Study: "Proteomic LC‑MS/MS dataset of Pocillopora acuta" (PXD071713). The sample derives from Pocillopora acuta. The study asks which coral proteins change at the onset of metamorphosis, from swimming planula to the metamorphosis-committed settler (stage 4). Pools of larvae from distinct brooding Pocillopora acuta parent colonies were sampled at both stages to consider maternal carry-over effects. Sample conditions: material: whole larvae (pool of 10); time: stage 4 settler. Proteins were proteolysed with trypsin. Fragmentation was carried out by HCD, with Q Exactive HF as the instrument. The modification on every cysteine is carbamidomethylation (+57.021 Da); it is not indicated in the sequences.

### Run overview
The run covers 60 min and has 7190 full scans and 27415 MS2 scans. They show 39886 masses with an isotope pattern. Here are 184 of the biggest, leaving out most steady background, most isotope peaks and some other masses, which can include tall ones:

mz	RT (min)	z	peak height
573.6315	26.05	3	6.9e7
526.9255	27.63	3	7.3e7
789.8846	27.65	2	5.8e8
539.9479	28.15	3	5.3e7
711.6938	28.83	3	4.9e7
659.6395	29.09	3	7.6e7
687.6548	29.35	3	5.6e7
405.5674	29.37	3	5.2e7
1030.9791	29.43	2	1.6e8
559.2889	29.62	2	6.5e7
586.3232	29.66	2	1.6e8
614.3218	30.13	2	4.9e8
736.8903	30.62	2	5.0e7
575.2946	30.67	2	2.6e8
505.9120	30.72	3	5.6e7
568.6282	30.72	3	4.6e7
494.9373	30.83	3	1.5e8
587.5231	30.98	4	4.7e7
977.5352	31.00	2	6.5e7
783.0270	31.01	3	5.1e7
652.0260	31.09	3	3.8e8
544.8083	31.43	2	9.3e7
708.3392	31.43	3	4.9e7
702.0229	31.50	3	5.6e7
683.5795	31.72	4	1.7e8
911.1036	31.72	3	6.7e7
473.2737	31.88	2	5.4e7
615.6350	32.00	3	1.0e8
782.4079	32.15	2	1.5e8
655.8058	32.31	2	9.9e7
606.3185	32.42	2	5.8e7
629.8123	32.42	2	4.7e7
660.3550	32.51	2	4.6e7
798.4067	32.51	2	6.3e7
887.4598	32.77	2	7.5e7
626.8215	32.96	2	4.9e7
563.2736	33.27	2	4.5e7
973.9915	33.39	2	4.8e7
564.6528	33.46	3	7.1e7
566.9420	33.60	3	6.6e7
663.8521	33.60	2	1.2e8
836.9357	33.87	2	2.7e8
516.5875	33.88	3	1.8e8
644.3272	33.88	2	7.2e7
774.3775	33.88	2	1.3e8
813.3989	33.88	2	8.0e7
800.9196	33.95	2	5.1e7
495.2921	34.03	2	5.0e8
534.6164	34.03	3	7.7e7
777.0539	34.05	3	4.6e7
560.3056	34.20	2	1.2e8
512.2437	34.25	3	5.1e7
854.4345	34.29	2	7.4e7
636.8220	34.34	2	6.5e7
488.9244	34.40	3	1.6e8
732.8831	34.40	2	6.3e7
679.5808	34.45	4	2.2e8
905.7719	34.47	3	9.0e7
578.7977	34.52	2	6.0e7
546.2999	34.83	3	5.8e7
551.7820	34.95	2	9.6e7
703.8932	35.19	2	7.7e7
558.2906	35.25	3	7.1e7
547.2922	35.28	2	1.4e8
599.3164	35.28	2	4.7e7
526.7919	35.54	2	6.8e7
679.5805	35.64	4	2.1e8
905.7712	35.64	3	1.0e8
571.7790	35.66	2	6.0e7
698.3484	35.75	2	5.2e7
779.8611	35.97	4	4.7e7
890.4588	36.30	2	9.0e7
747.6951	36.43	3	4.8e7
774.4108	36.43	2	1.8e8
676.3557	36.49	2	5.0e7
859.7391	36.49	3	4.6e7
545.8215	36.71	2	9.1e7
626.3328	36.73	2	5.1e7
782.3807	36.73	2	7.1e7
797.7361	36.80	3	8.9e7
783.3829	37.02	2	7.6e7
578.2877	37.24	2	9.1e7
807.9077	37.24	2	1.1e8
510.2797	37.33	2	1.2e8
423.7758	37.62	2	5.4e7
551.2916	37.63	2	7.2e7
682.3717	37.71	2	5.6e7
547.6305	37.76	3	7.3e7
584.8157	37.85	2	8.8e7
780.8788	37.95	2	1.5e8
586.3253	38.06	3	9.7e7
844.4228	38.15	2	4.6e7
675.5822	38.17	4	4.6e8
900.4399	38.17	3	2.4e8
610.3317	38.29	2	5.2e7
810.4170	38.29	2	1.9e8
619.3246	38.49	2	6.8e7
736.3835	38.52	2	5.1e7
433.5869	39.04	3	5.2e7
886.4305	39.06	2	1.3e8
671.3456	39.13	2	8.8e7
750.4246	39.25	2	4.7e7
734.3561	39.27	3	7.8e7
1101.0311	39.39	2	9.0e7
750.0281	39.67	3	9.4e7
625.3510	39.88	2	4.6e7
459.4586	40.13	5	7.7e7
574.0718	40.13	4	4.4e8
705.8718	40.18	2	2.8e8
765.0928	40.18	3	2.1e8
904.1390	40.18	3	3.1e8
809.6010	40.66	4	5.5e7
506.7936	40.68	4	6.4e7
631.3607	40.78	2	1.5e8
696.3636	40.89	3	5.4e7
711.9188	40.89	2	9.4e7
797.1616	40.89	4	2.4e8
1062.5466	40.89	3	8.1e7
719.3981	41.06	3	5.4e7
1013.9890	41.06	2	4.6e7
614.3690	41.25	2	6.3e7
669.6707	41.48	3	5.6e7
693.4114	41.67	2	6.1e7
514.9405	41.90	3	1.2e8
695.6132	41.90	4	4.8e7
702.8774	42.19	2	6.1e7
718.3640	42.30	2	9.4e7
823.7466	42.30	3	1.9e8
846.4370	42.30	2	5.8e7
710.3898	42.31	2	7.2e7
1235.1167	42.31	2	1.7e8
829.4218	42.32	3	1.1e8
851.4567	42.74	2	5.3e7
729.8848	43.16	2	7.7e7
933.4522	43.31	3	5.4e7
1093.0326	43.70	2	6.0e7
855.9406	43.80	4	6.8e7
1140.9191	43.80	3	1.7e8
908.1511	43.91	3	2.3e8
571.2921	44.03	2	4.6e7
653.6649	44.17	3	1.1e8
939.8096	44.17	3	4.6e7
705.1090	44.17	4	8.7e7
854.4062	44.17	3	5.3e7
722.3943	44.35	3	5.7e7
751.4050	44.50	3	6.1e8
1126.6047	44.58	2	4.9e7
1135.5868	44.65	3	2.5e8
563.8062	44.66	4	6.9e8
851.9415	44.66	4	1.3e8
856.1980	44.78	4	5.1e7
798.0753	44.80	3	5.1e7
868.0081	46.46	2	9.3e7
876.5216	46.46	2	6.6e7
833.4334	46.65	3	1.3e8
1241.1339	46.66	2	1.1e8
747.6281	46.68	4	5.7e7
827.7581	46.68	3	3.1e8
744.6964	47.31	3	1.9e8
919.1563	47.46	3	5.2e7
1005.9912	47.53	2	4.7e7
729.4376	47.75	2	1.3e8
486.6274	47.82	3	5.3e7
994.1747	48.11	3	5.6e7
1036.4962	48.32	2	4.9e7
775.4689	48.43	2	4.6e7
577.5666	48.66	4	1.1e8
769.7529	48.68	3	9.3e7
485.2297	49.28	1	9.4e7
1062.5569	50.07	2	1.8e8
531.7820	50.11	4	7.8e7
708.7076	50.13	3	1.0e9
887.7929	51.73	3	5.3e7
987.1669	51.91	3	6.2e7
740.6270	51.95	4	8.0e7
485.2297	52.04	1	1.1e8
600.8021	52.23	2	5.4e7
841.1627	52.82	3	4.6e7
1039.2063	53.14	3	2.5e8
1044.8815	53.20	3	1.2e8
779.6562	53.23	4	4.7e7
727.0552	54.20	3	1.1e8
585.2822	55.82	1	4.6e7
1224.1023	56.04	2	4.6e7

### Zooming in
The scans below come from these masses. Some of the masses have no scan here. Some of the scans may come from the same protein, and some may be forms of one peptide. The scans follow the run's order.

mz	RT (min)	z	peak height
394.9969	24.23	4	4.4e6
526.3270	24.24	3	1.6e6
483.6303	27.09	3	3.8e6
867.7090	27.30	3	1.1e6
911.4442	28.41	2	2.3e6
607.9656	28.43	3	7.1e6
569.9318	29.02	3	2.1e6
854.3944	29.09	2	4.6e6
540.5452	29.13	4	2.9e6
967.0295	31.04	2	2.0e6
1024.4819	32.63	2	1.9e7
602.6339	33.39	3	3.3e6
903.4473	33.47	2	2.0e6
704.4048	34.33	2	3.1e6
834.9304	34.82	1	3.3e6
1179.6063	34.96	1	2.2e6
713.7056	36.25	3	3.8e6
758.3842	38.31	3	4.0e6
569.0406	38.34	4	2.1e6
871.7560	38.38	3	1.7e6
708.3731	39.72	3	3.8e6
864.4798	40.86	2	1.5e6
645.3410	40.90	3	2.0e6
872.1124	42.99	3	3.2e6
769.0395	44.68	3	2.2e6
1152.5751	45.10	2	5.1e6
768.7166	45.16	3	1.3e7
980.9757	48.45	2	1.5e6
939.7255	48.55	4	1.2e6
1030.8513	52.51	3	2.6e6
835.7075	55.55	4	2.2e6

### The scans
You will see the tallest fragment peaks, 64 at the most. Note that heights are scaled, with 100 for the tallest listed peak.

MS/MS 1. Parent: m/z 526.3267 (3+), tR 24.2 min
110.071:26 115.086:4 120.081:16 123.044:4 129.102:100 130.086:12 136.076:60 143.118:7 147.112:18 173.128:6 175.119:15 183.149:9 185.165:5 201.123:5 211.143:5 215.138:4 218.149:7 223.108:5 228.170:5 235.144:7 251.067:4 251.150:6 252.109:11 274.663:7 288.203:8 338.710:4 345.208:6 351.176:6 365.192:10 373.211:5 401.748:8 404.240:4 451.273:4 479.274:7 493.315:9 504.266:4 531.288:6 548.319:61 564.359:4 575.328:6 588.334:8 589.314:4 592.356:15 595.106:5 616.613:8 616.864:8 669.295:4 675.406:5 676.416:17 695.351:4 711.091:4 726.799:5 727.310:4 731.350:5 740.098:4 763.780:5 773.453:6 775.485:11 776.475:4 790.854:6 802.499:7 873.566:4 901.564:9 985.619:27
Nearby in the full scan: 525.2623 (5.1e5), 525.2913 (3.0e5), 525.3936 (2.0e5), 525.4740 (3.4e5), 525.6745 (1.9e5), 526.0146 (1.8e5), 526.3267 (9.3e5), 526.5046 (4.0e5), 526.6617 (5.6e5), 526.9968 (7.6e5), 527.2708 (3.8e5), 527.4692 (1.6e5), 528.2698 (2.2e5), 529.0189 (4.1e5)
Fragment ions: {"imm(H)": 110.071, "imm(Y)": 136.076, "y1": 175.119, "b2-NH3": 211.143, "b2": 228.170, "HL internal": 251.150, "NH internal": 252.109, "y4++": 274.663, "y2": 288.203, "y5++": 338.710, "b6++": 345.208, "VNH internal": 351.176, "NHL internal": 365.192, "b7++": 401.748, "b4": 479.274, "y8++": 493.315, "y4-NH3": 531.288, "y4": 548.319, "a5": 564.359, "b5-NH3": 575.328, "b5": 592.356, "y11++": 675.406, "y5": 676.416, "y6": 775.485, "b7": 802.499, "a8": 873.566, "b8": 901.564, "y8": 985.619}
Suggested sequence: KVNHLPLVKPYLR (0.99)
From: Clathrin heavy chain (PMEA_00002586, A0AAU9WB77, Pocillopora meandrina)

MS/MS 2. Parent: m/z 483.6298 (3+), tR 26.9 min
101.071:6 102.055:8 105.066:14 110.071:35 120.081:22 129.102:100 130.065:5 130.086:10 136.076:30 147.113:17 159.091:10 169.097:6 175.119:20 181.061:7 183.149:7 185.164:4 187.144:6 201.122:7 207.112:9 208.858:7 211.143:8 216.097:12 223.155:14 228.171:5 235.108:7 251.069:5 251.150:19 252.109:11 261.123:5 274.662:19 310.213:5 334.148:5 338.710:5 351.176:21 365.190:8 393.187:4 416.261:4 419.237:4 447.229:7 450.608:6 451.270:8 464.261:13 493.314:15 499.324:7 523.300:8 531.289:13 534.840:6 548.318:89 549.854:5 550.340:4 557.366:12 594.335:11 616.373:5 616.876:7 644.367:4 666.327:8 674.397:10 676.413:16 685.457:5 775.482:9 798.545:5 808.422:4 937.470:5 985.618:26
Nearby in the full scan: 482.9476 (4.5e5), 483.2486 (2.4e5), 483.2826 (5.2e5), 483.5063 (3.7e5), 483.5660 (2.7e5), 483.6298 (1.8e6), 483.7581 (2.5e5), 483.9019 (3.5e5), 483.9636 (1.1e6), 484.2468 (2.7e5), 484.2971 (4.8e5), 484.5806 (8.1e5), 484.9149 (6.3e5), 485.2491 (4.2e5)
Against scan 1, this peptide measures about 128.09 Da lighter. Shared peaks include scan 1's y1, y4, y4++, y5, y5++, y6, y8 and y8++. Shifted by that mass: scan 1's b4 to 351.176 (b3 here), b5 to 464.261 (b4 here), b7 to 674.397 (b6 here).
Fragment ions: {"imm(H)": 110.071, "imm(Y)": 136.076, "y1": 175.119, "LP-CO internal": 183.149, "LP internal": 211.143, "HL-CO internal": 223.155, "VK internal": 228.171, "HL internal": 251.150, "NH internal": 252.109, "PY internal": 261.123, "y4++": 274.662, "PLV internal": 310.213, "b3-NH3": 334.148, "y5++": 338.710, "b3": 351.176, "NHL internal": 365.190, "y11+++": 450.608, "y3": 451.270, "b4": 464.261, "y8++": 493.314, "y4-NH3": 531.289, "y4": 548.318, "y9++": 549.854, "b6": 674.397, "y5": 676.413, "y6": 775.482, "y8": 985.618}
Suggested sequence: VNHLPLVKPYLR (0.99)
From: Clathrin heavy chain (PMEA_00002586, A0AAU9WB77, Pocillopora meandrina)

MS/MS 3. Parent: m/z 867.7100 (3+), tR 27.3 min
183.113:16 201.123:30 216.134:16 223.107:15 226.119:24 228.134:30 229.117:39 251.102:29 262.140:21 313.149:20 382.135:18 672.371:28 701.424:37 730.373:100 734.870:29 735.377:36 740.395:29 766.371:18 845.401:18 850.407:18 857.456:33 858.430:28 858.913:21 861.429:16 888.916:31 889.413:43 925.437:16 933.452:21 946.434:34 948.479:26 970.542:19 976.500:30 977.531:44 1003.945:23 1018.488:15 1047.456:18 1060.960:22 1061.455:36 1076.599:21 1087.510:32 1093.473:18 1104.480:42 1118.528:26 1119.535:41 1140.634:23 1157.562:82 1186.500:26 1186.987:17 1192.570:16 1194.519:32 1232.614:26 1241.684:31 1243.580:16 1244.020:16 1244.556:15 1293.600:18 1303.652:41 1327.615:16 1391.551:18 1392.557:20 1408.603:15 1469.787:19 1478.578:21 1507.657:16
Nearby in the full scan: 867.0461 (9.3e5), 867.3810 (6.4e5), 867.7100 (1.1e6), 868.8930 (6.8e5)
Fragment ions: {"a2": 201.123, "b2": 229.117, "y2": 262.140, "y7": 730.373, "y8": 845.401, "y15++": 888.916, "y15++ isotope": 889.413, "y16++": 946.434, "y17++": 1003.945, "y18++": 1061.455, "y20++": 1186.500, "y21++": 1244.020, "y11": 1327.615}
Suggested sequence: LDYSN(deam)DDSSFQYYRDPGSNIDK picked at isotope +1 (0.50) or LDYSNDDSSFQYYRDPGSNIDK picked at isotope +2 (0.40)
Either deamidation, or the instrument picked a heavier isotope.
From: F5/8 type C domain-containing protein (PMEA_00023376, A0AAU9XHX9, Pocillopora meandrina)

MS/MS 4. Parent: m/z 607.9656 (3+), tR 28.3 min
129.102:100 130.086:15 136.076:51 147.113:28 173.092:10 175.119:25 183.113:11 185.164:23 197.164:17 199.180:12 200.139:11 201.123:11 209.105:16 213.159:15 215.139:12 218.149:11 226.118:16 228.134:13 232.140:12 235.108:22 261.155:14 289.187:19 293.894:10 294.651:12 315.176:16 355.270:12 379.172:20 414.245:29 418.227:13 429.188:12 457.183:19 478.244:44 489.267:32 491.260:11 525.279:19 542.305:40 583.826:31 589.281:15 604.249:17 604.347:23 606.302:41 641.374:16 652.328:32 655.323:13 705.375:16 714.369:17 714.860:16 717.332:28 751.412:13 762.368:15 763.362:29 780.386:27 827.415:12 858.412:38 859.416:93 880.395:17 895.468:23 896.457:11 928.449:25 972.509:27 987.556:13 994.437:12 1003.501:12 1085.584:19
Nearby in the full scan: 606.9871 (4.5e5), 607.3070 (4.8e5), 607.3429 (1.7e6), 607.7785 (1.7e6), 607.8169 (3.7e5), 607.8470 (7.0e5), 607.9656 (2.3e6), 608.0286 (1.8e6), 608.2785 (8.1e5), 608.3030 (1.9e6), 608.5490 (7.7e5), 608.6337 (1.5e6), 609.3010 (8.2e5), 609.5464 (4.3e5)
Fragment ions: {"y1-H2O": 129.102, "y1-NH3": 130.086, "imm(Y)": 136.076, "y1": 147.113, "y2-H2O": 200.139, "y2-NH3": 201.123, "y2": 218.149, "y3": 289.187, "y4": 418.227, "y5": 489.267, "b4": 491.260, "b5": 604.347, "y6": 652.328, "b6": 751.412, "y7-H2O": 762.368, "y7-NH3": 763.362, "y7": 780.386, "b8": 895.468}
Suggested sequence: KFNTLFSGM(ox)QYAEAAK (0.99)
From: Clathrin heavy chain (PMEA_00002586, A0AAU9WB77, Pocillopora meandrina)

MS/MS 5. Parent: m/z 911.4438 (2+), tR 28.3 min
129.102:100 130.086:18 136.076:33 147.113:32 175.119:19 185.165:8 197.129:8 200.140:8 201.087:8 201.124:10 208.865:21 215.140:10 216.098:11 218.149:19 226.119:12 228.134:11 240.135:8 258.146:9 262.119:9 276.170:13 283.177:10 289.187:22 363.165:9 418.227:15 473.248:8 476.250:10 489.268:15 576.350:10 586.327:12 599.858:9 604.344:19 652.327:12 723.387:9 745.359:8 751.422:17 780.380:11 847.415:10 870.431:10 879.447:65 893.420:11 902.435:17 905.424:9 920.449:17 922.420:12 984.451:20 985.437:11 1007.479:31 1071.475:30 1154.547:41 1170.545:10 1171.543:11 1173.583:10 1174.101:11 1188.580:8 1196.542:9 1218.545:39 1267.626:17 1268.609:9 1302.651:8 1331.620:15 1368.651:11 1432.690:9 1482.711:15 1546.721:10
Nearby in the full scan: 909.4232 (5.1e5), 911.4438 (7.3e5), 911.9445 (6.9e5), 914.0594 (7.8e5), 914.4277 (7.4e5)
The same neutral mass as scan 4, at another charge and at about the same time. Shared peaks include that scan's b6, y1, y2, y3, y4, y5, y6 and y7.
Fragment ions: {"y1-H2O": 129.102, "y1-NH3": 130.086, "imm(Y)": 136.076, "y1": 147.113, "TL-H2O internal": 197.129, "y2-H2O": 200.140, "AE internal": 201.087, "y2-NH3": 201.124, "TL internal": 215.140, "NT internal": 216.098, "y2": 218.149, "FN internal": 262.119, "b2": 276.170, "y3": 289.187, "FNT internal": 363.165, "y4": 418.227, "b4-H2O": 473.248, "FNTL internal": 476.250, "y5": 489.268, "a5": 576.350, "b5-H2O": 586.327, "b5": 604.344, "y6": 652.327, "b6": 751.422, "y7": 780.380, "y15++": 847.415, "parent-CH4SO++": 879.447, "parent-H2O++": 902.435, "y9-CH4SO": 920.449, "y9": 984.451, "y10-CH4SO": 1007.479, "y10": 1071.475, "y11-CH4SO": 1154.547, "b10": 1170.545, "b10 isotope": 1171.543, "y11": 1218.545, "y12-CH4SO": 1267.626, "y12": 1331.620, "y13": 1432.690, "y14-CH4SO": 1482.711, "y14": 1546.721}
Suggested sequence: KFNTLFSGM(ox)QYAEAAK (0.99)
From: Clathrin heavy chain (PMEA_00002586, A0AAU9WB77, Pocillopora meandrina)

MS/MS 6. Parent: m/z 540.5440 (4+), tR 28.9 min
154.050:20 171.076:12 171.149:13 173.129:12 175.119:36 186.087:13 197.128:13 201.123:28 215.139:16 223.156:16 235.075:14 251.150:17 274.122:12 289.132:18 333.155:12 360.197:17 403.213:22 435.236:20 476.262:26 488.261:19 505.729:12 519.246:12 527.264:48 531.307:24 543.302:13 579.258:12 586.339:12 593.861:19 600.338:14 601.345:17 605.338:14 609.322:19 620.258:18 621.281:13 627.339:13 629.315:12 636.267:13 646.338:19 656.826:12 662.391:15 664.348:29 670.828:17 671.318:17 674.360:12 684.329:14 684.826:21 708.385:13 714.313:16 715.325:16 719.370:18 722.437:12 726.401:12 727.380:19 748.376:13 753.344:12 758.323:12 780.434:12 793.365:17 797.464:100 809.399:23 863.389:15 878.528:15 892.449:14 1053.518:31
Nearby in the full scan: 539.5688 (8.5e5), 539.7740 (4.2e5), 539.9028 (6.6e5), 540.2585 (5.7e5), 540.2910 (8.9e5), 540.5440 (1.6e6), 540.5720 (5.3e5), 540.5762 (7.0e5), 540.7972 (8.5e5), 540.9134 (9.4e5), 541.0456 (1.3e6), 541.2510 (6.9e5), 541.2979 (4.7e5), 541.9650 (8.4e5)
Fragment ions: {"y1": 175.119, "y3": 360.197, "y4": 488.261, "y9++": 543.302, "y5": 601.345, "b6": 719.370, "y7-NH3": 780.434, "y7": 797.464}
Suggested sequence: LNKFESLELCKPVLQQGR (0.90)
From: Clathrin heavy chain (PMEA_00002586, A0AAU9WB77, Pocillopora meandrina)

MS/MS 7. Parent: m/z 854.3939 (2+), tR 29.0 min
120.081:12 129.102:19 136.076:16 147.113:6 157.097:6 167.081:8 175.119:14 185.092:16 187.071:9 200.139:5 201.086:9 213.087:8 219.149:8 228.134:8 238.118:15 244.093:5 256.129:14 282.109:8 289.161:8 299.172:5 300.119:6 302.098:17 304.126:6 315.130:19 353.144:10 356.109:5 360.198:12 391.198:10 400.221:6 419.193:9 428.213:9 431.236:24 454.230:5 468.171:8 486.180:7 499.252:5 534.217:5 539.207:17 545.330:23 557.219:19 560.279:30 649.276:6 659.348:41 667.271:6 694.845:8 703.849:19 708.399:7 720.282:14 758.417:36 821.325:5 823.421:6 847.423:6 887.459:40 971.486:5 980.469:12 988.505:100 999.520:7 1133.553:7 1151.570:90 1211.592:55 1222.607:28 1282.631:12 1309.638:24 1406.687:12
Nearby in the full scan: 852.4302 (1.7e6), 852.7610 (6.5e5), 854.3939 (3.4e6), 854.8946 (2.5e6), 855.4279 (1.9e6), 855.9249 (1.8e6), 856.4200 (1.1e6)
Fragment ions: {"imm(Y)": 136.076, "PS-CO internal": 157.097, "PS-H2O internal": 167.081, "y1": 175.119, "PS internal": 185.092, "b2": 187.071, "EA internal": 201.086, "DP internal": 213.087, "PSA-H2O internal": 238.118, "PSA internal": 256.129, "DPS-H2O internal": 282.109, "y2": 289.161, "DPS internal": 300.119, "b3": 302.098, "y3": 360.198, "PSAY internal": 419.193, "y4": 431.236, "b5-H2O": 468.171, "b5": 486.180, "b6-H2O": 539.207, "b6": 557.219, "y5": 560.279, "y6": 659.348, "y13-H2O++": 694.845, "y13++": 703.849, "b7": 720.282, "y7": 758.417, "b8": 821.325, "y8": 887.459, "y9-NH3": 971.486, "y9": 988.505, "y10-H2O": 1133.553, "y10": 1151.570, "y11": 1222.607, "y12": 1309.638, "y13": 1406.687}
Suggested sequence: ADDPSAYTEVVEAANR (0.99)
From: Clathrin heavy chain (PMEA_00002586, A0AAU9WB77, Pocillopora meandrina)

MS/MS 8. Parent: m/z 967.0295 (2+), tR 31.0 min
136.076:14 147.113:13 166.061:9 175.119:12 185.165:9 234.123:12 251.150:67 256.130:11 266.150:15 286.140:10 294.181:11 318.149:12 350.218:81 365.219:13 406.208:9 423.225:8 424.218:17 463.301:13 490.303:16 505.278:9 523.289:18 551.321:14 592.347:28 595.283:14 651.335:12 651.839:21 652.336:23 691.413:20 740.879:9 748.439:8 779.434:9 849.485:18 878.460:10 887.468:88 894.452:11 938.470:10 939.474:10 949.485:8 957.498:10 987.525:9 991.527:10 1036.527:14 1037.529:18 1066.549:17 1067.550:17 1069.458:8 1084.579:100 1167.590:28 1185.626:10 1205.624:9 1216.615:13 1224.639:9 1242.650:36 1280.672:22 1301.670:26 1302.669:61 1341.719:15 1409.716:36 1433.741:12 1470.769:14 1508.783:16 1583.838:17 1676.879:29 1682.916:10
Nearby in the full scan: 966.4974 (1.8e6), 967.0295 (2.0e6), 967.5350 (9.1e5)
Fragment ions: {"y1": 147.113, "b2": 251.150, "EVG internal": 286.140, "b3": 350.218, "b4": 463.301, "y4": 490.303, "b5": 592.347, "PPTGNQ internal": 595.283, "b6": 691.413, "b7": 748.439, "b8": 849.485, "y9": 987.525, "y10-NH3": 1067.550, "y10": 1084.579, "y11": 1185.626, "y12-H2O": 1224.639, "y12": 1242.650, "y13": 1341.719, "y14": 1470.769, "y15": 1583.838, "y16": 1682.916}
Suggested sequence: LHVIEVGTPPTGNQPFVK (0.99)
From: Clathrin heavy chain (PMEA_00002586, A0AAU9WB77, Pocillopora meandrina)
Further peaks fit a co-eluting peptide: TGPPAVELTTADEVKEFK [z=2] - b3 256.130, y2 294.181, y3 423.225, b5 424.218, b6 523.289, y4 551.321, y6 779.434, y7 894.452, y9 1066.549, y10 1167.590, y11 1280.672, y12 1409.716, y13 1508.783, y15 1676.879

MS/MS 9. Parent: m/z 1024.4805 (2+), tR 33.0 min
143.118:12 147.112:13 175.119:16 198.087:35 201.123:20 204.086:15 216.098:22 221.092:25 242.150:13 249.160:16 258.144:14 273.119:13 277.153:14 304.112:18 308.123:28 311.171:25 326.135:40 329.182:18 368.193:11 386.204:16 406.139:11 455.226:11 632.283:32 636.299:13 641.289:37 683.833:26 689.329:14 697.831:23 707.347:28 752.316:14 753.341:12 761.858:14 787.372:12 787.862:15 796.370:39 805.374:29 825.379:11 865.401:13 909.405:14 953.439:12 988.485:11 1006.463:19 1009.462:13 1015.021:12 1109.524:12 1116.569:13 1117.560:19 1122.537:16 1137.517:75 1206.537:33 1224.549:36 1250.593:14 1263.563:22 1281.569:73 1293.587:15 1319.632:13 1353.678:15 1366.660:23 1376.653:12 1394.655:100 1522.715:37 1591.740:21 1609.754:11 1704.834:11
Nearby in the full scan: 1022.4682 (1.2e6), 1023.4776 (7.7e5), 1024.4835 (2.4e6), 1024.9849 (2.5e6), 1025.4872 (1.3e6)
Fragment ions: {"y1": 147.112, "y10": 1206.537, "y11": 1293.587}
Suggested sequence: SYKVEFSNDGSTFQFYK picked at isotope +1 (0.45) or EAKEMEAHLHFYQQMR (0.10) or another sequence or form (0.45)
Another sequence also explains some of the peaks.
From: F5/8 type C domain-containing protein (PMEA_00023376, A0AAU9XHX9, Pocillopora meandrina), if the peptide is right

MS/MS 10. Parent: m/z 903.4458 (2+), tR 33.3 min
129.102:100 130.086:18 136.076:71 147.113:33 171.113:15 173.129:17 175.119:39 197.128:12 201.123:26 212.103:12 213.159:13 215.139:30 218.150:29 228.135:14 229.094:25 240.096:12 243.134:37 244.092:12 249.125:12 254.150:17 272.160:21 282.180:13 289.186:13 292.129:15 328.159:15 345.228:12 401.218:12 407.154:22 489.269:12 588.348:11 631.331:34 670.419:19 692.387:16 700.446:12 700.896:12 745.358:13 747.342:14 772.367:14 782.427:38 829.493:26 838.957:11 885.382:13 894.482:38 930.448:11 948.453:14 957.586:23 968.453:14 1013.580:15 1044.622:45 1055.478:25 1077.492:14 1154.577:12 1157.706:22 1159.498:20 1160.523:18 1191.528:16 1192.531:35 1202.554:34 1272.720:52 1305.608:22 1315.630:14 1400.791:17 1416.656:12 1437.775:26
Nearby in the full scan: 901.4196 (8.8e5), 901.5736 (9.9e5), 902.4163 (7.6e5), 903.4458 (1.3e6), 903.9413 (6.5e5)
Compared with scan 5, the neutral mass is about 16.00 Da lighter. Shared peaks include scan 5's y1, y2, y3 and y5. Moved by the same mass: scan 5's y9 to 968.453, y10 to 1055.478, y11 to 1202.554, y12 to 1315.630.
Fragment ions: {"y1-H2O": 129.102, "y1-NH3": 130.086, "imm(Y)": 136.076, "y1": 147.113, "y2-NH3": 201.123, "y2": 218.150, "y3-NH3": 272.160, "y3": 289.186, "FSG internal": 292.129, "y5": 489.269, "y9": 968.453, "y10": 1055.478, "b10": 1154.577, "y11": 1202.554, "y12": 1315.630, "y13": 1416.656}
Suggested sequence: KFNTLFSGMQYAEAAK (0.99)
From: Clathrin heavy chain (PMEA_00002586, A0AAU9WB77, Pocillopora meandrina)

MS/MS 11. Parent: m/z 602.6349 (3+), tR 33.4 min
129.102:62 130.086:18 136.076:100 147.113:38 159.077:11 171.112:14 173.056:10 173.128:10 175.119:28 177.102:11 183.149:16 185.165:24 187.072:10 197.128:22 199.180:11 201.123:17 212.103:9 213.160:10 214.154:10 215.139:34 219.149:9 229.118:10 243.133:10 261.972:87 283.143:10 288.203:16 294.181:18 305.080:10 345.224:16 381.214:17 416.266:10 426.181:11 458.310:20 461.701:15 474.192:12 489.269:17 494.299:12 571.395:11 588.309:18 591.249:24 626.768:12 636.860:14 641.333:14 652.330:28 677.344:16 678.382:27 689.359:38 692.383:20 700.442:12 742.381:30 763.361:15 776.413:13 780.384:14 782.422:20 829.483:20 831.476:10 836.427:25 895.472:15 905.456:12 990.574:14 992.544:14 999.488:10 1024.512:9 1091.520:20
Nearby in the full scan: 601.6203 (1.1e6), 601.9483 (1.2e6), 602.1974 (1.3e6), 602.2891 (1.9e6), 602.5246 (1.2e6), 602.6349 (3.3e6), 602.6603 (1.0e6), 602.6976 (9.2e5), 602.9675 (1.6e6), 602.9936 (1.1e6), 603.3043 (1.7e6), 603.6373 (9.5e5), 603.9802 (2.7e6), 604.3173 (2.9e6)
Compared with scan 5, this peptide measures about 15.99 Da lighter. Recurring here: that scan's y1, y5, y6 and y7.
Fragment ions: {"y1-H2O": 129.102, "y1-NH3": 130.086, "imm(Y)": 136.076, "y1": 147.113, "y2-NH3": 201.123, "y5": 489.269, "y6": 652.330, "y7-NH3": 763.361, "y7": 780.384, "b8": 895.472}
Suggested sequence: KFNTLFSGMQYAEAAK (0.90)
From: Clathrin heavy chain (PMEA_00002586, A0AAU9WB77, Pocillopora meandrina)

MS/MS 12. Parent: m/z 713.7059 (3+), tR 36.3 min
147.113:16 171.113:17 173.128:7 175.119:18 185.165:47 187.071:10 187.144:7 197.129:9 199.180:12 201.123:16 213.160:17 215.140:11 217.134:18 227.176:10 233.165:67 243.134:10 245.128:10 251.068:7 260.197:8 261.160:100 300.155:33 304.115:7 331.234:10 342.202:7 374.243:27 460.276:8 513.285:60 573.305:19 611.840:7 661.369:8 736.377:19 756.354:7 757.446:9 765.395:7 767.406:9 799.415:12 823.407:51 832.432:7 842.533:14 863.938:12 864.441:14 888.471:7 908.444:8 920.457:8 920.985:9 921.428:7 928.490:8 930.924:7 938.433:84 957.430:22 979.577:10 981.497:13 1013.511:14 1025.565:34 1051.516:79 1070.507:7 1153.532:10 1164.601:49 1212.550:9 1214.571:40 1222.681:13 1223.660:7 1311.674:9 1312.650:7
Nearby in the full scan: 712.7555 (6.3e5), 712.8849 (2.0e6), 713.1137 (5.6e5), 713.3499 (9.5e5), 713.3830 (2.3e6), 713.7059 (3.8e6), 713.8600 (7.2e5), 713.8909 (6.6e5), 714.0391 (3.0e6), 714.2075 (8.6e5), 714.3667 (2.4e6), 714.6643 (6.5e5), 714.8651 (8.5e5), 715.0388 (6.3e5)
Fragment ions: {"y1": 147.113, "b2": 171.113, "y2": 260.197, "b3": 300.155, "y3": 331.234, "y4": 460.276, "y11++": 611.840, "y12++": 661.369, "y14++": 799.415, "y8": 842.533, "y15++": 863.938, "y15++ isotope": 864.441, "y18++": 1013.511, "y11": 1222.681}
Suggested sequence: IGELEM(ox)EVNEHGIVIEALK (0.90)
From: Prefoldin subunit 2 (pdam_00001842, A0A3M6TNW9, Pocillopora damicornis)
Further peaks fit a co-eluting peptide: IFILDSYGNVQR [z=2] - y1 175.119, b2 261.160, b3 374.243, y6 736.377, y7 823.407, y8 938.433, y9 1051.516, y10 1164.601, y11 1311.674

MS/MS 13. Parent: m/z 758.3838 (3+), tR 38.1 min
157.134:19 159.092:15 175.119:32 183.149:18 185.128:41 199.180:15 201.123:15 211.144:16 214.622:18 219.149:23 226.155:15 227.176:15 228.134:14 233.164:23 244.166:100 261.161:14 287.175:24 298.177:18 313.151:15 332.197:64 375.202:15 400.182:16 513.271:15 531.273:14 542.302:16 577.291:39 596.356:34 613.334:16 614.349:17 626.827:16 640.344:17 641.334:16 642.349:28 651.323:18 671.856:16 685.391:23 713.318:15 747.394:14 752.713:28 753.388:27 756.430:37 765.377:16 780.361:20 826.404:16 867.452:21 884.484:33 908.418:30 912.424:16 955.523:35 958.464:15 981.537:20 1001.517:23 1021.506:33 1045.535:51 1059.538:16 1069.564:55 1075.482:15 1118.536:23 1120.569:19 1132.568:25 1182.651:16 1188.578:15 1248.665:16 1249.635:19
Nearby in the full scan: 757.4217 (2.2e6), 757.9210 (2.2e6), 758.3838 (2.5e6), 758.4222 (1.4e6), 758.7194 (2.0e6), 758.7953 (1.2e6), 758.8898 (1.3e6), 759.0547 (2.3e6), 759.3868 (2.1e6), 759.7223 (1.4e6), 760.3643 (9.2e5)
Fragment ions: {"imm(W)": 159.092, "y1": 175.119, "b3++": 214.622, "b6-H2O++": 375.202, "b9++": 577.291, "b10++": 626.827, "y5": 651.323, "b12++": 747.394, "parent-NH3+++": 752.713, "y6": 780.361, "y7": 908.418, "y8": 1021.506, "y9": 1120.569, "y10": 1249.635}
Suggested sequence: RRDPELWAEVLQESNQFR (0.90)
From: Clathrin heavy chain (PMEA_00002586, A0AAU9WB77, Pocillopora meandrina)
Further peaks fit a co-eluting peptide: LAFLNAQAAADAIPK [z=2] - b2 185.128, y2 244.166, b3 332.197, y6 614.349, y7 685.391, y8 756.430, y9 884.484, y10 955.523, y11 1069.564, y12 1182.651

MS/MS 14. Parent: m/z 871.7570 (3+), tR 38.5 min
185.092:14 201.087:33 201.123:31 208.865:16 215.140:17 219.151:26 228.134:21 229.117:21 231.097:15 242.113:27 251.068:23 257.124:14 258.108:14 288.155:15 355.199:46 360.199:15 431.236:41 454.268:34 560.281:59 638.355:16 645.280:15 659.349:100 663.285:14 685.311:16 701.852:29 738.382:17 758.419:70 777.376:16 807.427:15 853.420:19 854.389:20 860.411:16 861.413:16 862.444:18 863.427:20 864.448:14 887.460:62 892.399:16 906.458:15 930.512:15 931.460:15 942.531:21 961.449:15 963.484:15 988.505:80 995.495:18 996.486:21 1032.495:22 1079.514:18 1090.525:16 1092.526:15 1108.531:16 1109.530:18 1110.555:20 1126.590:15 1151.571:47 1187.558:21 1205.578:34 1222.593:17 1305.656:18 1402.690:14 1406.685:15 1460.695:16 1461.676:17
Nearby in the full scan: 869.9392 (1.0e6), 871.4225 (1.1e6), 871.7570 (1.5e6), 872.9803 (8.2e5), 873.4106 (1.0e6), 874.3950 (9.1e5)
Fragment ions: {"PS internal": 185.092, "b2": 201.087, "ID-CO internal": 201.123, "ID internal": 229.117, "TE internal": 231.097, "AAN internal": 257.124, "y3": 360.199, "y4": 431.236, "y5": 560.281, "y6": 659.349, "y7": 758.419, "y16++": 854.389, "y8": 887.460, "y9": 988.505, "y10": 1151.571, "b11-H2O": 1187.558, "b11": 1205.578, "y13": 1406.685, "b14": 1460.695}
Suggested sequence: EAIDSFIKADDPSAYTEVVEAANR picked at isotope +2 (0.99)
From: Clathrin heavy chain (PMEA_00002586, A0AAU9WB77, Pocillopora meandrina)

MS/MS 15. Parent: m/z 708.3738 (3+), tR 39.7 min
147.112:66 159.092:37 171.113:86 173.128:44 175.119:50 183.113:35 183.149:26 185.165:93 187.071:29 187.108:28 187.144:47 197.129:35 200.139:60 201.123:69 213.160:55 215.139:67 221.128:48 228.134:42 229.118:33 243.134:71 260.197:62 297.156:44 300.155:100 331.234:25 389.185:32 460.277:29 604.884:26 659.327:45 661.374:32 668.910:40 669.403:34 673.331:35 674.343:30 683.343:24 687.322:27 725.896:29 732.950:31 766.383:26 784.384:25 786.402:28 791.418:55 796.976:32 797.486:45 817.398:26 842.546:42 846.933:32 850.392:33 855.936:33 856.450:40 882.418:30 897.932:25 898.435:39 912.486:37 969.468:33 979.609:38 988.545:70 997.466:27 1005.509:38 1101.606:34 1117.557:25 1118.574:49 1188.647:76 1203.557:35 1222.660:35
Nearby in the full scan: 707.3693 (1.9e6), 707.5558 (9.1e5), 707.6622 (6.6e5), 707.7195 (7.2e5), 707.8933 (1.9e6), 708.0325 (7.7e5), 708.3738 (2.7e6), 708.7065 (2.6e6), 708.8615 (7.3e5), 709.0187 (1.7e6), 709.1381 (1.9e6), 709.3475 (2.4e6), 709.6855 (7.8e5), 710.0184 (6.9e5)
Compared with scan 12, the neutral mass is about 16.00 Da lighter. Recurring here: scan 12's b3, y1, y2, y3, y4, y8, y11 and y12++. Shifted by that mass, divided by the ion's charge: that scan's y14++ to 791.418, y15++ to 855.936, y18++ to 1005.509.
Fragment ions: {"y1": 147.112, "b2": 171.113, "y2": 260.197, "b3": 300.155, "y3": 331.234, "y4": 460.277, "y12++": 661.374, "b6": 673.331, "y13++": 725.896, "y14++": 791.418, "y8": 842.546, "y15-H2O++": 846.933, "y15++": 855.936, "y16++": 912.486, "y9": 979.609, "b9-H2O": 997.466, "y18++": 1005.509, "y11": 1222.660}
Suggested sequence: IGELEMEVNEHGIVIEALK (0.99)
From: Prefoldin subunit 2 (pdam_00001842, A0A3M6TNW9, Pocillopora damicornis)

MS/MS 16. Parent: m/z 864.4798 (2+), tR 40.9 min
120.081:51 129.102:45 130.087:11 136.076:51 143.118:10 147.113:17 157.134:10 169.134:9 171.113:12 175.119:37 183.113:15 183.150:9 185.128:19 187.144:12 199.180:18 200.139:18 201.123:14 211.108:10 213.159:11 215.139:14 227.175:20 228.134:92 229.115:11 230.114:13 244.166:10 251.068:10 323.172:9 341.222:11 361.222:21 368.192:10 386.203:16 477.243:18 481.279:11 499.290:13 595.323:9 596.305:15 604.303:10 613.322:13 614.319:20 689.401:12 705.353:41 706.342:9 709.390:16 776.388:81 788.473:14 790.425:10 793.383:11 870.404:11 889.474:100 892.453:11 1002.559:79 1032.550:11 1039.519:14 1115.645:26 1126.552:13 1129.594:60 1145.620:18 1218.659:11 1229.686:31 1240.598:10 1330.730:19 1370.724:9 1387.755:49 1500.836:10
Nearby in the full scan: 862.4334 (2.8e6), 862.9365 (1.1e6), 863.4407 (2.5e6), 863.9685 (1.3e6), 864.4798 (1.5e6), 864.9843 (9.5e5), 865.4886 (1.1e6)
Fragment ions: {"IG-CO internal": 143.118, "LA-CO internal": 157.134, "IG internal": 171.113, "y1": 175.119, "LA internal": 185.128, "LL-CO internal": 199.180, "a2": 200.139, "b2-NH3": 211.108, "LL internal": 227.175, "b2": 228.134, "TQ internal": 230.114, "b3": 341.222, "y3": 361.222, "NIGT internal": 386.203, "b5-H2O": 481.279, "b5": 499.290, "b6-H2O": 595.323, "b6-NH3": 596.305, "y5": 604.303, "y6": 705.353, "b7-NH3": 709.390, "y7": 776.388, "y8": 889.474, "y9": 1002.559, "y10": 1115.645, "y11": 1229.686, "y12": 1330.730, "y13-NH3": 1370.724, "y13": 1387.755, "y14": 1500.836}
Suggested sequence: LNIGTNLLLATQDSVR (0.90)
From: F5/8 type C domain-containing protein (PMEA_00023376, A0AAU9XHX9, Pocillopora meandrina)

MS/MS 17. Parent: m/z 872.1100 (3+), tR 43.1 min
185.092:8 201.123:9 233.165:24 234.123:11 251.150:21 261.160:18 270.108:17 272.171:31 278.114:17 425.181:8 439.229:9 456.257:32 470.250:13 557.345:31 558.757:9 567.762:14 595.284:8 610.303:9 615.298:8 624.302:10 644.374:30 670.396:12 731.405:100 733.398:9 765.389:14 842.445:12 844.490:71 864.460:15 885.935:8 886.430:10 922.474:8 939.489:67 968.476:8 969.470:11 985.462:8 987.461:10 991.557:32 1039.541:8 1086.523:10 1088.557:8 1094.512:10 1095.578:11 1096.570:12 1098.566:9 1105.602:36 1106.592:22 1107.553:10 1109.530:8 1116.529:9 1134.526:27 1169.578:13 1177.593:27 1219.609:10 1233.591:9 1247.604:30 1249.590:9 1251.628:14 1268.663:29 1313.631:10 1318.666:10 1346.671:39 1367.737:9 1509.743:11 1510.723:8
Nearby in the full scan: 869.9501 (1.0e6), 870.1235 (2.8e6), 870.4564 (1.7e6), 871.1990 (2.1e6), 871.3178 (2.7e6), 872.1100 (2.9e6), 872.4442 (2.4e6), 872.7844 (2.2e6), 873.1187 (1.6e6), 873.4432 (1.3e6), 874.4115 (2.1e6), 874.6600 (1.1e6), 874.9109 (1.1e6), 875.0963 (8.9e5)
Fragment ions: {"SP internal": 185.092, "LS internal": 201.123, "a2": 233.165, "b2": 261.160, "YN internal": 278.114, "YNF internal": 425.181, "y5": 557.345, "b10-H2O++": 558.757, "b10++": 567.762, "b11-H2O++": 615.298, "b11++": 624.302, "y6": 644.374, "y7": 731.405, "y8": 844.490, "b15++": 885.935, "b15++ isotope": 886.430, "y9": 991.557, "y19++": 1098.566, "y10": 1105.602, "b10": 1134.526, "y21++": 1177.593, "a11": 1219.609, "b11": 1247.604, "y11-NH3": 1251.628, "y11": 1268.663, "b12": 1346.671, "y12": 1367.737, "b13": 1509.743}
Suggested sequence: IFSANNDRDTIVYNFLSSPITAR (0.99)
From: F5/8 type C domain-containing protein (PMEA_00023376, A0AAU9XHX9, Pocillopora meandrina)

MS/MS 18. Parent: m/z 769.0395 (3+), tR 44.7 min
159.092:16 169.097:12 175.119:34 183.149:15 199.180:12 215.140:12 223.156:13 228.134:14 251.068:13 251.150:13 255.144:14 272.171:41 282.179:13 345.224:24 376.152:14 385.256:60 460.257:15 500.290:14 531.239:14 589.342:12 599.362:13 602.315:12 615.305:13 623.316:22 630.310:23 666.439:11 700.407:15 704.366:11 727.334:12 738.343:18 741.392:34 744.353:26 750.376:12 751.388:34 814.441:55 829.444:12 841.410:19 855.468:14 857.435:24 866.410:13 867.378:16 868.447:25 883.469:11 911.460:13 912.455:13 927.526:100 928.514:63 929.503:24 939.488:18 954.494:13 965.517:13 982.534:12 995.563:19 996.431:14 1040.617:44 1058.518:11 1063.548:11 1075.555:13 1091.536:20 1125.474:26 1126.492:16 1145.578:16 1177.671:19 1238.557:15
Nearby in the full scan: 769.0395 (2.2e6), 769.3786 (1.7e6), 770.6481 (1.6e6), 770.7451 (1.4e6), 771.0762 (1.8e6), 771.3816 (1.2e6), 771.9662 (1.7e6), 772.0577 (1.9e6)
Fragment ions: {"y1": 175.119, "y3": 345.224, "y4": 460.257, "y5": 623.316, "y6": 738.343, "b8": 841.410, "y7": 867.378, "b9": 954.494, "y8": 996.431, "y9": 1125.474, "y10": 1238.557}
Suggested sequence: AINEALNDLLIEEEDYN(deam)GLR (0.98)
From: Clathrin heavy chain (PMEA_00002586, A0AAU9WB77, Pocillopora meandrina)

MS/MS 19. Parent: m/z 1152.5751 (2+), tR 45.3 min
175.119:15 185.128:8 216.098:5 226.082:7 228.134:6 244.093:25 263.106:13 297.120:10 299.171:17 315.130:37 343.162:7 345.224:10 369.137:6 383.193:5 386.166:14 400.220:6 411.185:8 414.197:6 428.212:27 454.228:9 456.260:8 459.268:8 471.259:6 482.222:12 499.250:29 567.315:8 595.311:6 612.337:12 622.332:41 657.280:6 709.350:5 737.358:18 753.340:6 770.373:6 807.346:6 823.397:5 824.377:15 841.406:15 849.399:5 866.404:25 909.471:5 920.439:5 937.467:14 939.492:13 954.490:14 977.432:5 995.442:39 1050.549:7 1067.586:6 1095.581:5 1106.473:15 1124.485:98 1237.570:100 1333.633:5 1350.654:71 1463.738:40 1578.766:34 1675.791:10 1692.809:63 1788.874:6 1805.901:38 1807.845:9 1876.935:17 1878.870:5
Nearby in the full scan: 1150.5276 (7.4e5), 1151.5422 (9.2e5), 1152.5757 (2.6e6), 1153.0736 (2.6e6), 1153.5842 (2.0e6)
Relative to scan 18, the neutral mass is about 0.96 Da lighter. Recurring here: scan 18's b8, b9, y1 and y3. Shifted by that mass: that scan's y7 to 866.404, y10 to 1237.570.
Fragment ions: {"y1": 175.119, "b2": 185.128, "NE-CO internal": 216.098, "NE-H2O internal": 226.082, "IN internal": 228.134, "NE internal": 244.093, "NEA-H2O internal": 297.120, "b3": 299.171, "NEA internal": 315.130, "LND internal": 343.162, "y3": 345.224, "a4": 400.220, "b4-NH3": 411.185, "ALND internal": 414.197, "b4": 428.212, "y4": 459.268, "a5": 471.259, "b5-NH3": 482.222, "b5": 499.250, "b6-NH3": 595.311, "b6": 612.337, "y5": 622.332, "b7-NH3": 709.350, "y6": 737.358, "b8-H2O": 823.397, "b8-NH3": 824.377, "b8": 841.406, "y7": 866.404, "b9-NH3": 937.467, "b9": 954.490, "y8-H2O": 977.432, "y8": 995.442, "b10-NH3": 1050.549, "y9-H2O": 1106.473, "y9": 1124.485, "y10": 1237.570, "y11-NH3": 1333.633, "y11": 1350.654, "y12": 1463.738, "y13": 1578.766, "y14-NH3": 1675.791, "y14": 1692.809, "y15-NH3": 1788.874, "y15": 1805.901, "y16": 1876.935}
Suggested sequence: AINEALNDLLIEEEDYNGLR (0.99)
From: Clathrin heavy chain (PMEA_00002586, A0AAU9WB77, Pocillopora meandrina)

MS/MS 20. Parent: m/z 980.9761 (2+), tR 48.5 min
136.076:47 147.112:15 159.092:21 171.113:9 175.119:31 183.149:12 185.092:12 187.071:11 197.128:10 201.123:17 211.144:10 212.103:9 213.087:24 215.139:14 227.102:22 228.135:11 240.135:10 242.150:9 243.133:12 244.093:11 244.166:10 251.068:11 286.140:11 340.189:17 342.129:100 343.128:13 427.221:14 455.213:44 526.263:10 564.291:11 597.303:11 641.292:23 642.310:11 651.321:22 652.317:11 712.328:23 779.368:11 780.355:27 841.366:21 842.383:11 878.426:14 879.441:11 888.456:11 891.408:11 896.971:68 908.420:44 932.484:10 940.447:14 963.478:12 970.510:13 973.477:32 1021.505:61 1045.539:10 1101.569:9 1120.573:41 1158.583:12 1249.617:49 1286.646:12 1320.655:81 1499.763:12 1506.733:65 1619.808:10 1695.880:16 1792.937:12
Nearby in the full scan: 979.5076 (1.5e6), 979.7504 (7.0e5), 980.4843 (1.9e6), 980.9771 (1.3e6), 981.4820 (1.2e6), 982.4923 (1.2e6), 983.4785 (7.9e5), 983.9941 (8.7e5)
Against scan 13, this peptide measures about 312.19 Da lighter. Recurring here: scan 13's y1, y5, y6, y7, y8, y9 and y10.
Fragment ions: {"imm(W)": 159.092, "y1": 175.119, "a2": 185.092, "b2": 213.087, "EL-CO internal": 215.139, "PE internal": 227.102, "LQ internal": 242.150, "EL internal": 243.133, "PEL internal": 340.189, "b3": 342.129, "a4": 427.221, "b4": 455.213, "PELW internal": 526.263, "y4": 564.291, "PELWA internal": 597.303, "b5": 641.292, "y5": 651.321, "y11-NH3++": 652.317, "b6": 712.328, "y6": 780.355, "b7": 841.366, "y7": 908.420, "b8": 940.447, "y8": 1021.505, "y9": 1120.573, "y10": 1249.617, "y11": 1320.655, "y12": 1506.733, "y13": 1619.808}
Suggested sequence: DPELWAEVLQESNQFR (0.99)
From: Clathrin heavy chain (PMEA_00002586, A0AAU9WB77, Pocillopora meandrina)

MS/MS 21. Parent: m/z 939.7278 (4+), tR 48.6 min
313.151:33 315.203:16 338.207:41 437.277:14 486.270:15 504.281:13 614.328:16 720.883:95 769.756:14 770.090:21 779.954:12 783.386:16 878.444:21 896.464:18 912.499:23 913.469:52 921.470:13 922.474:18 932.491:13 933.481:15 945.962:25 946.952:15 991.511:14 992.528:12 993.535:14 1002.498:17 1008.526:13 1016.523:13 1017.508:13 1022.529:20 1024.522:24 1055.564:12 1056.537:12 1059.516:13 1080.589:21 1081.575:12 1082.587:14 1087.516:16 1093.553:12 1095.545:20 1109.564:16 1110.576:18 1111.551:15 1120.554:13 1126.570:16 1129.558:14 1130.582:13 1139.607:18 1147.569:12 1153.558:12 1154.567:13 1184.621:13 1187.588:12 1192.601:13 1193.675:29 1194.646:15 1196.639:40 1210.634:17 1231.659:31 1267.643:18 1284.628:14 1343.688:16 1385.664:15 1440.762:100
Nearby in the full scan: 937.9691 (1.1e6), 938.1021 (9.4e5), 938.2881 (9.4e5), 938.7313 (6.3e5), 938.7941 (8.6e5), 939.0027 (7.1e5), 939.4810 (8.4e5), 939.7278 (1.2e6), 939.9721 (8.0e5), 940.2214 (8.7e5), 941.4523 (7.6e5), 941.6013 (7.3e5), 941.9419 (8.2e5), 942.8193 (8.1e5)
Fragment ions: {"DKFI internal": 504.281, "b6": 783.386, "b7-H2O": 878.444, "b7": 896.464, "b17++": 932.491, "y16++": 945.962, "y17++": 1002.498, "b8": 1024.522, "y18++": 1059.516, "b9-H2O": 1093.553, "b9": 1111.551, "y9": 1153.558, "y9 isotope": 1154.567, "y21++": 1187.588, "b10-H2O": 1192.601, "b10": 1210.634, "b11": 1267.643, "y10": 1284.628, "y11": 1385.664}
Suggested sequence: FQEHLQLQSVGINAANIGFSTLTMESDKFICVR picked at isotope +2 (0.90)
From: Clathrin heavy chain (PMEA_00002586, A0AAU9WB77, Pocillopora meandrina)

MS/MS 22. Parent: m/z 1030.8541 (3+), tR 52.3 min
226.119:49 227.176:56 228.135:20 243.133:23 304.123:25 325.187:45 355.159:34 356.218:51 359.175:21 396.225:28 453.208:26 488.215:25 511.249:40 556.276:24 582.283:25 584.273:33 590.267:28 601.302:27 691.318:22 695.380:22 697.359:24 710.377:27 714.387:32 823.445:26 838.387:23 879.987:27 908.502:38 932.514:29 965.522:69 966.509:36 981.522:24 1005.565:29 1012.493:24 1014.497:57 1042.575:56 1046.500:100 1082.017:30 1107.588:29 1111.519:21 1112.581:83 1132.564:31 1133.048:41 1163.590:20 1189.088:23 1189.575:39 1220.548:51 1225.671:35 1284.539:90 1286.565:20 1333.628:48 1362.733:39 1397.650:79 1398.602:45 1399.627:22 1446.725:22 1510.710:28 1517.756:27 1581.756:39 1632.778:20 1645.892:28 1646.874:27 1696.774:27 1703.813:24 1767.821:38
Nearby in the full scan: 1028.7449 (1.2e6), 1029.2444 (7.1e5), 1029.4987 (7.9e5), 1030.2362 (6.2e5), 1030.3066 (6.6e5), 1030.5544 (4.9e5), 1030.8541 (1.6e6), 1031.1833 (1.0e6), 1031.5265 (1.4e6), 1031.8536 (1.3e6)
Fragment ions: {"b2": 227.176, "PQV internal": 325.187, "b3": 356.218, "MNL internal": 359.175, "APQV internal": 396.225, "y3": 453.208, "LEMN internal": 488.215, "PQVAD internal": 511.249, "b5-NH3": 584.273, "y4": 590.267, "b5": 601.302, "y5": 691.318, "b6-NH3": 697.359, "b6": 714.387, "y6": 838.387, "y18-CH4SO++": 1014.497, "y18++": 1046.500, "y19++": 1082.017, "y21++": 1189.088, "y10-CH4SO": 1220.548, "y10": 1284.539, "y11-CH4SO": 1333.628, "y12": 1510.710, "y13-CH4SO": 1517.756, "y13": 1581.756, "y14-CH4SO": 1632.778, "y14": 1696.774, "y15-CH4SO": 1703.813, "y15": 1767.821}
Suggested sequence: LLEMNLLTAPQVADAILGNQM(ox)FTHYDR (0.99)
From: Clathrin heavy chain (PMEA_00002586, A0AAU9WB77, Pocillopora meandrina)

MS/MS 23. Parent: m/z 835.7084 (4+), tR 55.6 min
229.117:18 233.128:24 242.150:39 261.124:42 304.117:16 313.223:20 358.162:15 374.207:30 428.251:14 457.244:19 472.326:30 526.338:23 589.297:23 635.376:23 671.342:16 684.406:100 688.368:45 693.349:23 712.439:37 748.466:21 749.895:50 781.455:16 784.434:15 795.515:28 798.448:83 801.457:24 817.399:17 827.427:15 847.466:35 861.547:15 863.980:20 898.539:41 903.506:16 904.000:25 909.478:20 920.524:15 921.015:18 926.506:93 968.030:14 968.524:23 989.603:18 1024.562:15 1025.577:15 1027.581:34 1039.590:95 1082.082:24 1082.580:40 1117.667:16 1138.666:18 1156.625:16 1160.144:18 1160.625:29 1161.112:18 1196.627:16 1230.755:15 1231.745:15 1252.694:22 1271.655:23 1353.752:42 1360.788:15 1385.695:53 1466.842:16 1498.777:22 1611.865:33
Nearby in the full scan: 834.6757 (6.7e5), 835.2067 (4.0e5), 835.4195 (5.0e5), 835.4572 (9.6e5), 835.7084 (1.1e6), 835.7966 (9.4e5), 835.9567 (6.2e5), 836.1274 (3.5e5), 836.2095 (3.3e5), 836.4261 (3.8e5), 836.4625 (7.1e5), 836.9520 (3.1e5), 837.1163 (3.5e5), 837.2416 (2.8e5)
Fragment ions: {"VE internal": 229.117, "PY-CO internal": 233.128, "LQ internal": 242.150, "PY internal": 261.124, "VEE internal": 358.162, "IPY internal": 374.207, "QVLS internal": 428.251, "y4": 472.326, "b5": 526.338, "PYITN internal": 589.297, "y6": 684.406, "PYITNV internal": 688.368, "b13++": 693.349, "b7": 712.439, "b14++": 749.895, "b8-H2O": 781.455, "y7": 798.448, "y15++": 863.980, "b9": 898.539, "y8-NH3": 909.478, "y16++": 920.524, "y8": 926.506, "y18-NH3++": 1025.577, "b10": 1027.581, "y9": 1039.590, "y10": 1138.666, "b11": 1156.625, "y11": 1252.694, "b12": 1271.655, "y12": 1353.752, "b13": 1385.695, "y13": 1466.842, "b14": 1498.777, "b15": 1611.865}
Suggested sequence: KGQVLSVSVEEDNIIPYITNVLQNPDLALR picked at isotope +2 (0.99)
From: Clathrin heavy chain (PMEA_00002586, A0AAU9WB77, Pocillopora meandrina)

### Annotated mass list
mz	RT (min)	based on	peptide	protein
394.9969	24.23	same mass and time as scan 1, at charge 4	KVNHLPLVKPYLR	Clathrin heavy chain (A0AAU9WB77)
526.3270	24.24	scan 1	KVNHLPLVKPYLR	Clathrin heavy chain (A0AAU9WB77)
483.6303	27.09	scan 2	VNHLPLVKPYLR	Clathrin heavy chain (A0AAU9WB77)
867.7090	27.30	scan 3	LDYSN(deam)DDSSFQYYRDPGSNIDK picked at isotope +1 (uncertain)	F5/8 type C domain-containing protein (A0AAU9XHX9)
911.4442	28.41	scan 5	KFNTLFSGM(ox)QYAEAAK	Clathrin heavy chain (A0AAU9WB77)
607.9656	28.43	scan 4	KFNTLFSGM(ox)QYAEAAK	Clathrin heavy chain (A0AAU9WB77)
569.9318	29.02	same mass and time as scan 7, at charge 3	ADDPSAYTEVVEAANR	Clathrin heavy chain (A0AAU9WB77)
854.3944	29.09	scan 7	ADDPSAYTEVVEAANR	Clathrin heavy chain (A0AAU9WB77)
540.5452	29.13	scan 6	LNKFESLELCKPVLQQGR	Clathrin heavy chain (A0AAU9WB77)
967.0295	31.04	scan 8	LHVIEVGTPPTGNQPFVK	Clathrin heavy chain (A0AAU9WB77)
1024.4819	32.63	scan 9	SYKVEFSNDGSTFQFYK picked at isotope +1 (only a guess)	F5/8 type C domain-containing protein (A0AAU9XHX9), if the peptide is right
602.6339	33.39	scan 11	KFNTLFSGMQYAEAAK	Clathrin heavy chain (A0AAU9WB77)
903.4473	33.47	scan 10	KFNTLFSGMQYAEAAK	Clathrin heavy chain (A0AAU9WB77)
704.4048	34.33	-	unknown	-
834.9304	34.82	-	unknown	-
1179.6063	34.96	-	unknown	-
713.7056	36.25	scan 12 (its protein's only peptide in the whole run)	IGELEM(ox)EVNEHGIVIEALK	Prefoldin subunit 2 (A0A3M6TNW9) (rests on one peptide)
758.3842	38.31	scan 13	RRDPELWAEVLQESNQFR	Clathrin heavy chain (A0AAU9WB77)
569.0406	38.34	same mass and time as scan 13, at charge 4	RRDPELWAEVLQESNQFR	Clathrin heavy chain (A0AAU9WB77)
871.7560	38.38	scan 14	EAIDSFIKADDPSAYTEVVEAANR picked at isotope +2	Clathrin heavy chain (A0AAU9WB77)
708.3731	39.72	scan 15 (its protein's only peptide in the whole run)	IGELEMEVNEHGIVIEALK	Prefoldin subunit 2 (A0A3M6TNW9) (rests on one peptide)
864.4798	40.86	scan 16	LNIGTNLLLATQDSVR	F5/8 type C domain-containing protein (A0AAU9XHX9)
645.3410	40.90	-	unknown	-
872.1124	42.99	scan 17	IFSANNDRDTIVYNFLSSPITAR	F5/8 type C domain-containing protein (A0AAU9XHX9)
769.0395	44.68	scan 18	AINEALNDLLIEEEDYN(deam)GLR	Clathrin heavy chain (A0AAU9WB77)
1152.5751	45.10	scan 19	AINEALNDLLIEEEDYNGLR	Clathrin heavy chain (A0AAU9WB77)
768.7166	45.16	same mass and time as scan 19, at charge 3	AINEALNDLLIEEEDYNGLR	Clathrin heavy chain (A0AAU9WB77)
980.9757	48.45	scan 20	DPELWAEVLQESNQFR	Clathrin heavy chain (A0AAU9WB77)
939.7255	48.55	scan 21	FQEHLQLQSVGINAANIGFSTLTMESDKFICVR picked at isotope +2	Clathrin heavy chain (A0AAU9WB77)
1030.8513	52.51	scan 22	LLEMNLLTAPQVADAILGNQM(ox)FTHYDR	Clathrin heavy chain (A0AAU9WB77)
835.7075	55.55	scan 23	KGQVLSVSVEEDNIIPYITNVLQNPDLALR picked at isotope +2	Clathrin heavy chain (A0AAU9WB77)

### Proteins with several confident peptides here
- Scans 1, 2, 4, 5, 6, 7, 8, 10, 11, 13, 14, 18, 19, 20, 21, 22 and 23: 13 peptides of Clathrin heavy chain (PMEA_00002586, A0AAU9WB77, Pocillopora meandrina). These scans cover residues 9-41, 228-245, 321-350, 367-382, 427-444, 585-611, 951-968, 1124-1147, 1442-1454 and 1463-1482 of its 1678 residues.
- Scans 3, 16 and 17: 3 peptides of F5/8 type C domain-containing protein (PMEA_00023376, A0AAU9XHX9, Pocillopora meandrina). These scans cover residues 88-103, 231-252 and 406-428 of its 450 residues. Scan 9 may belong here too.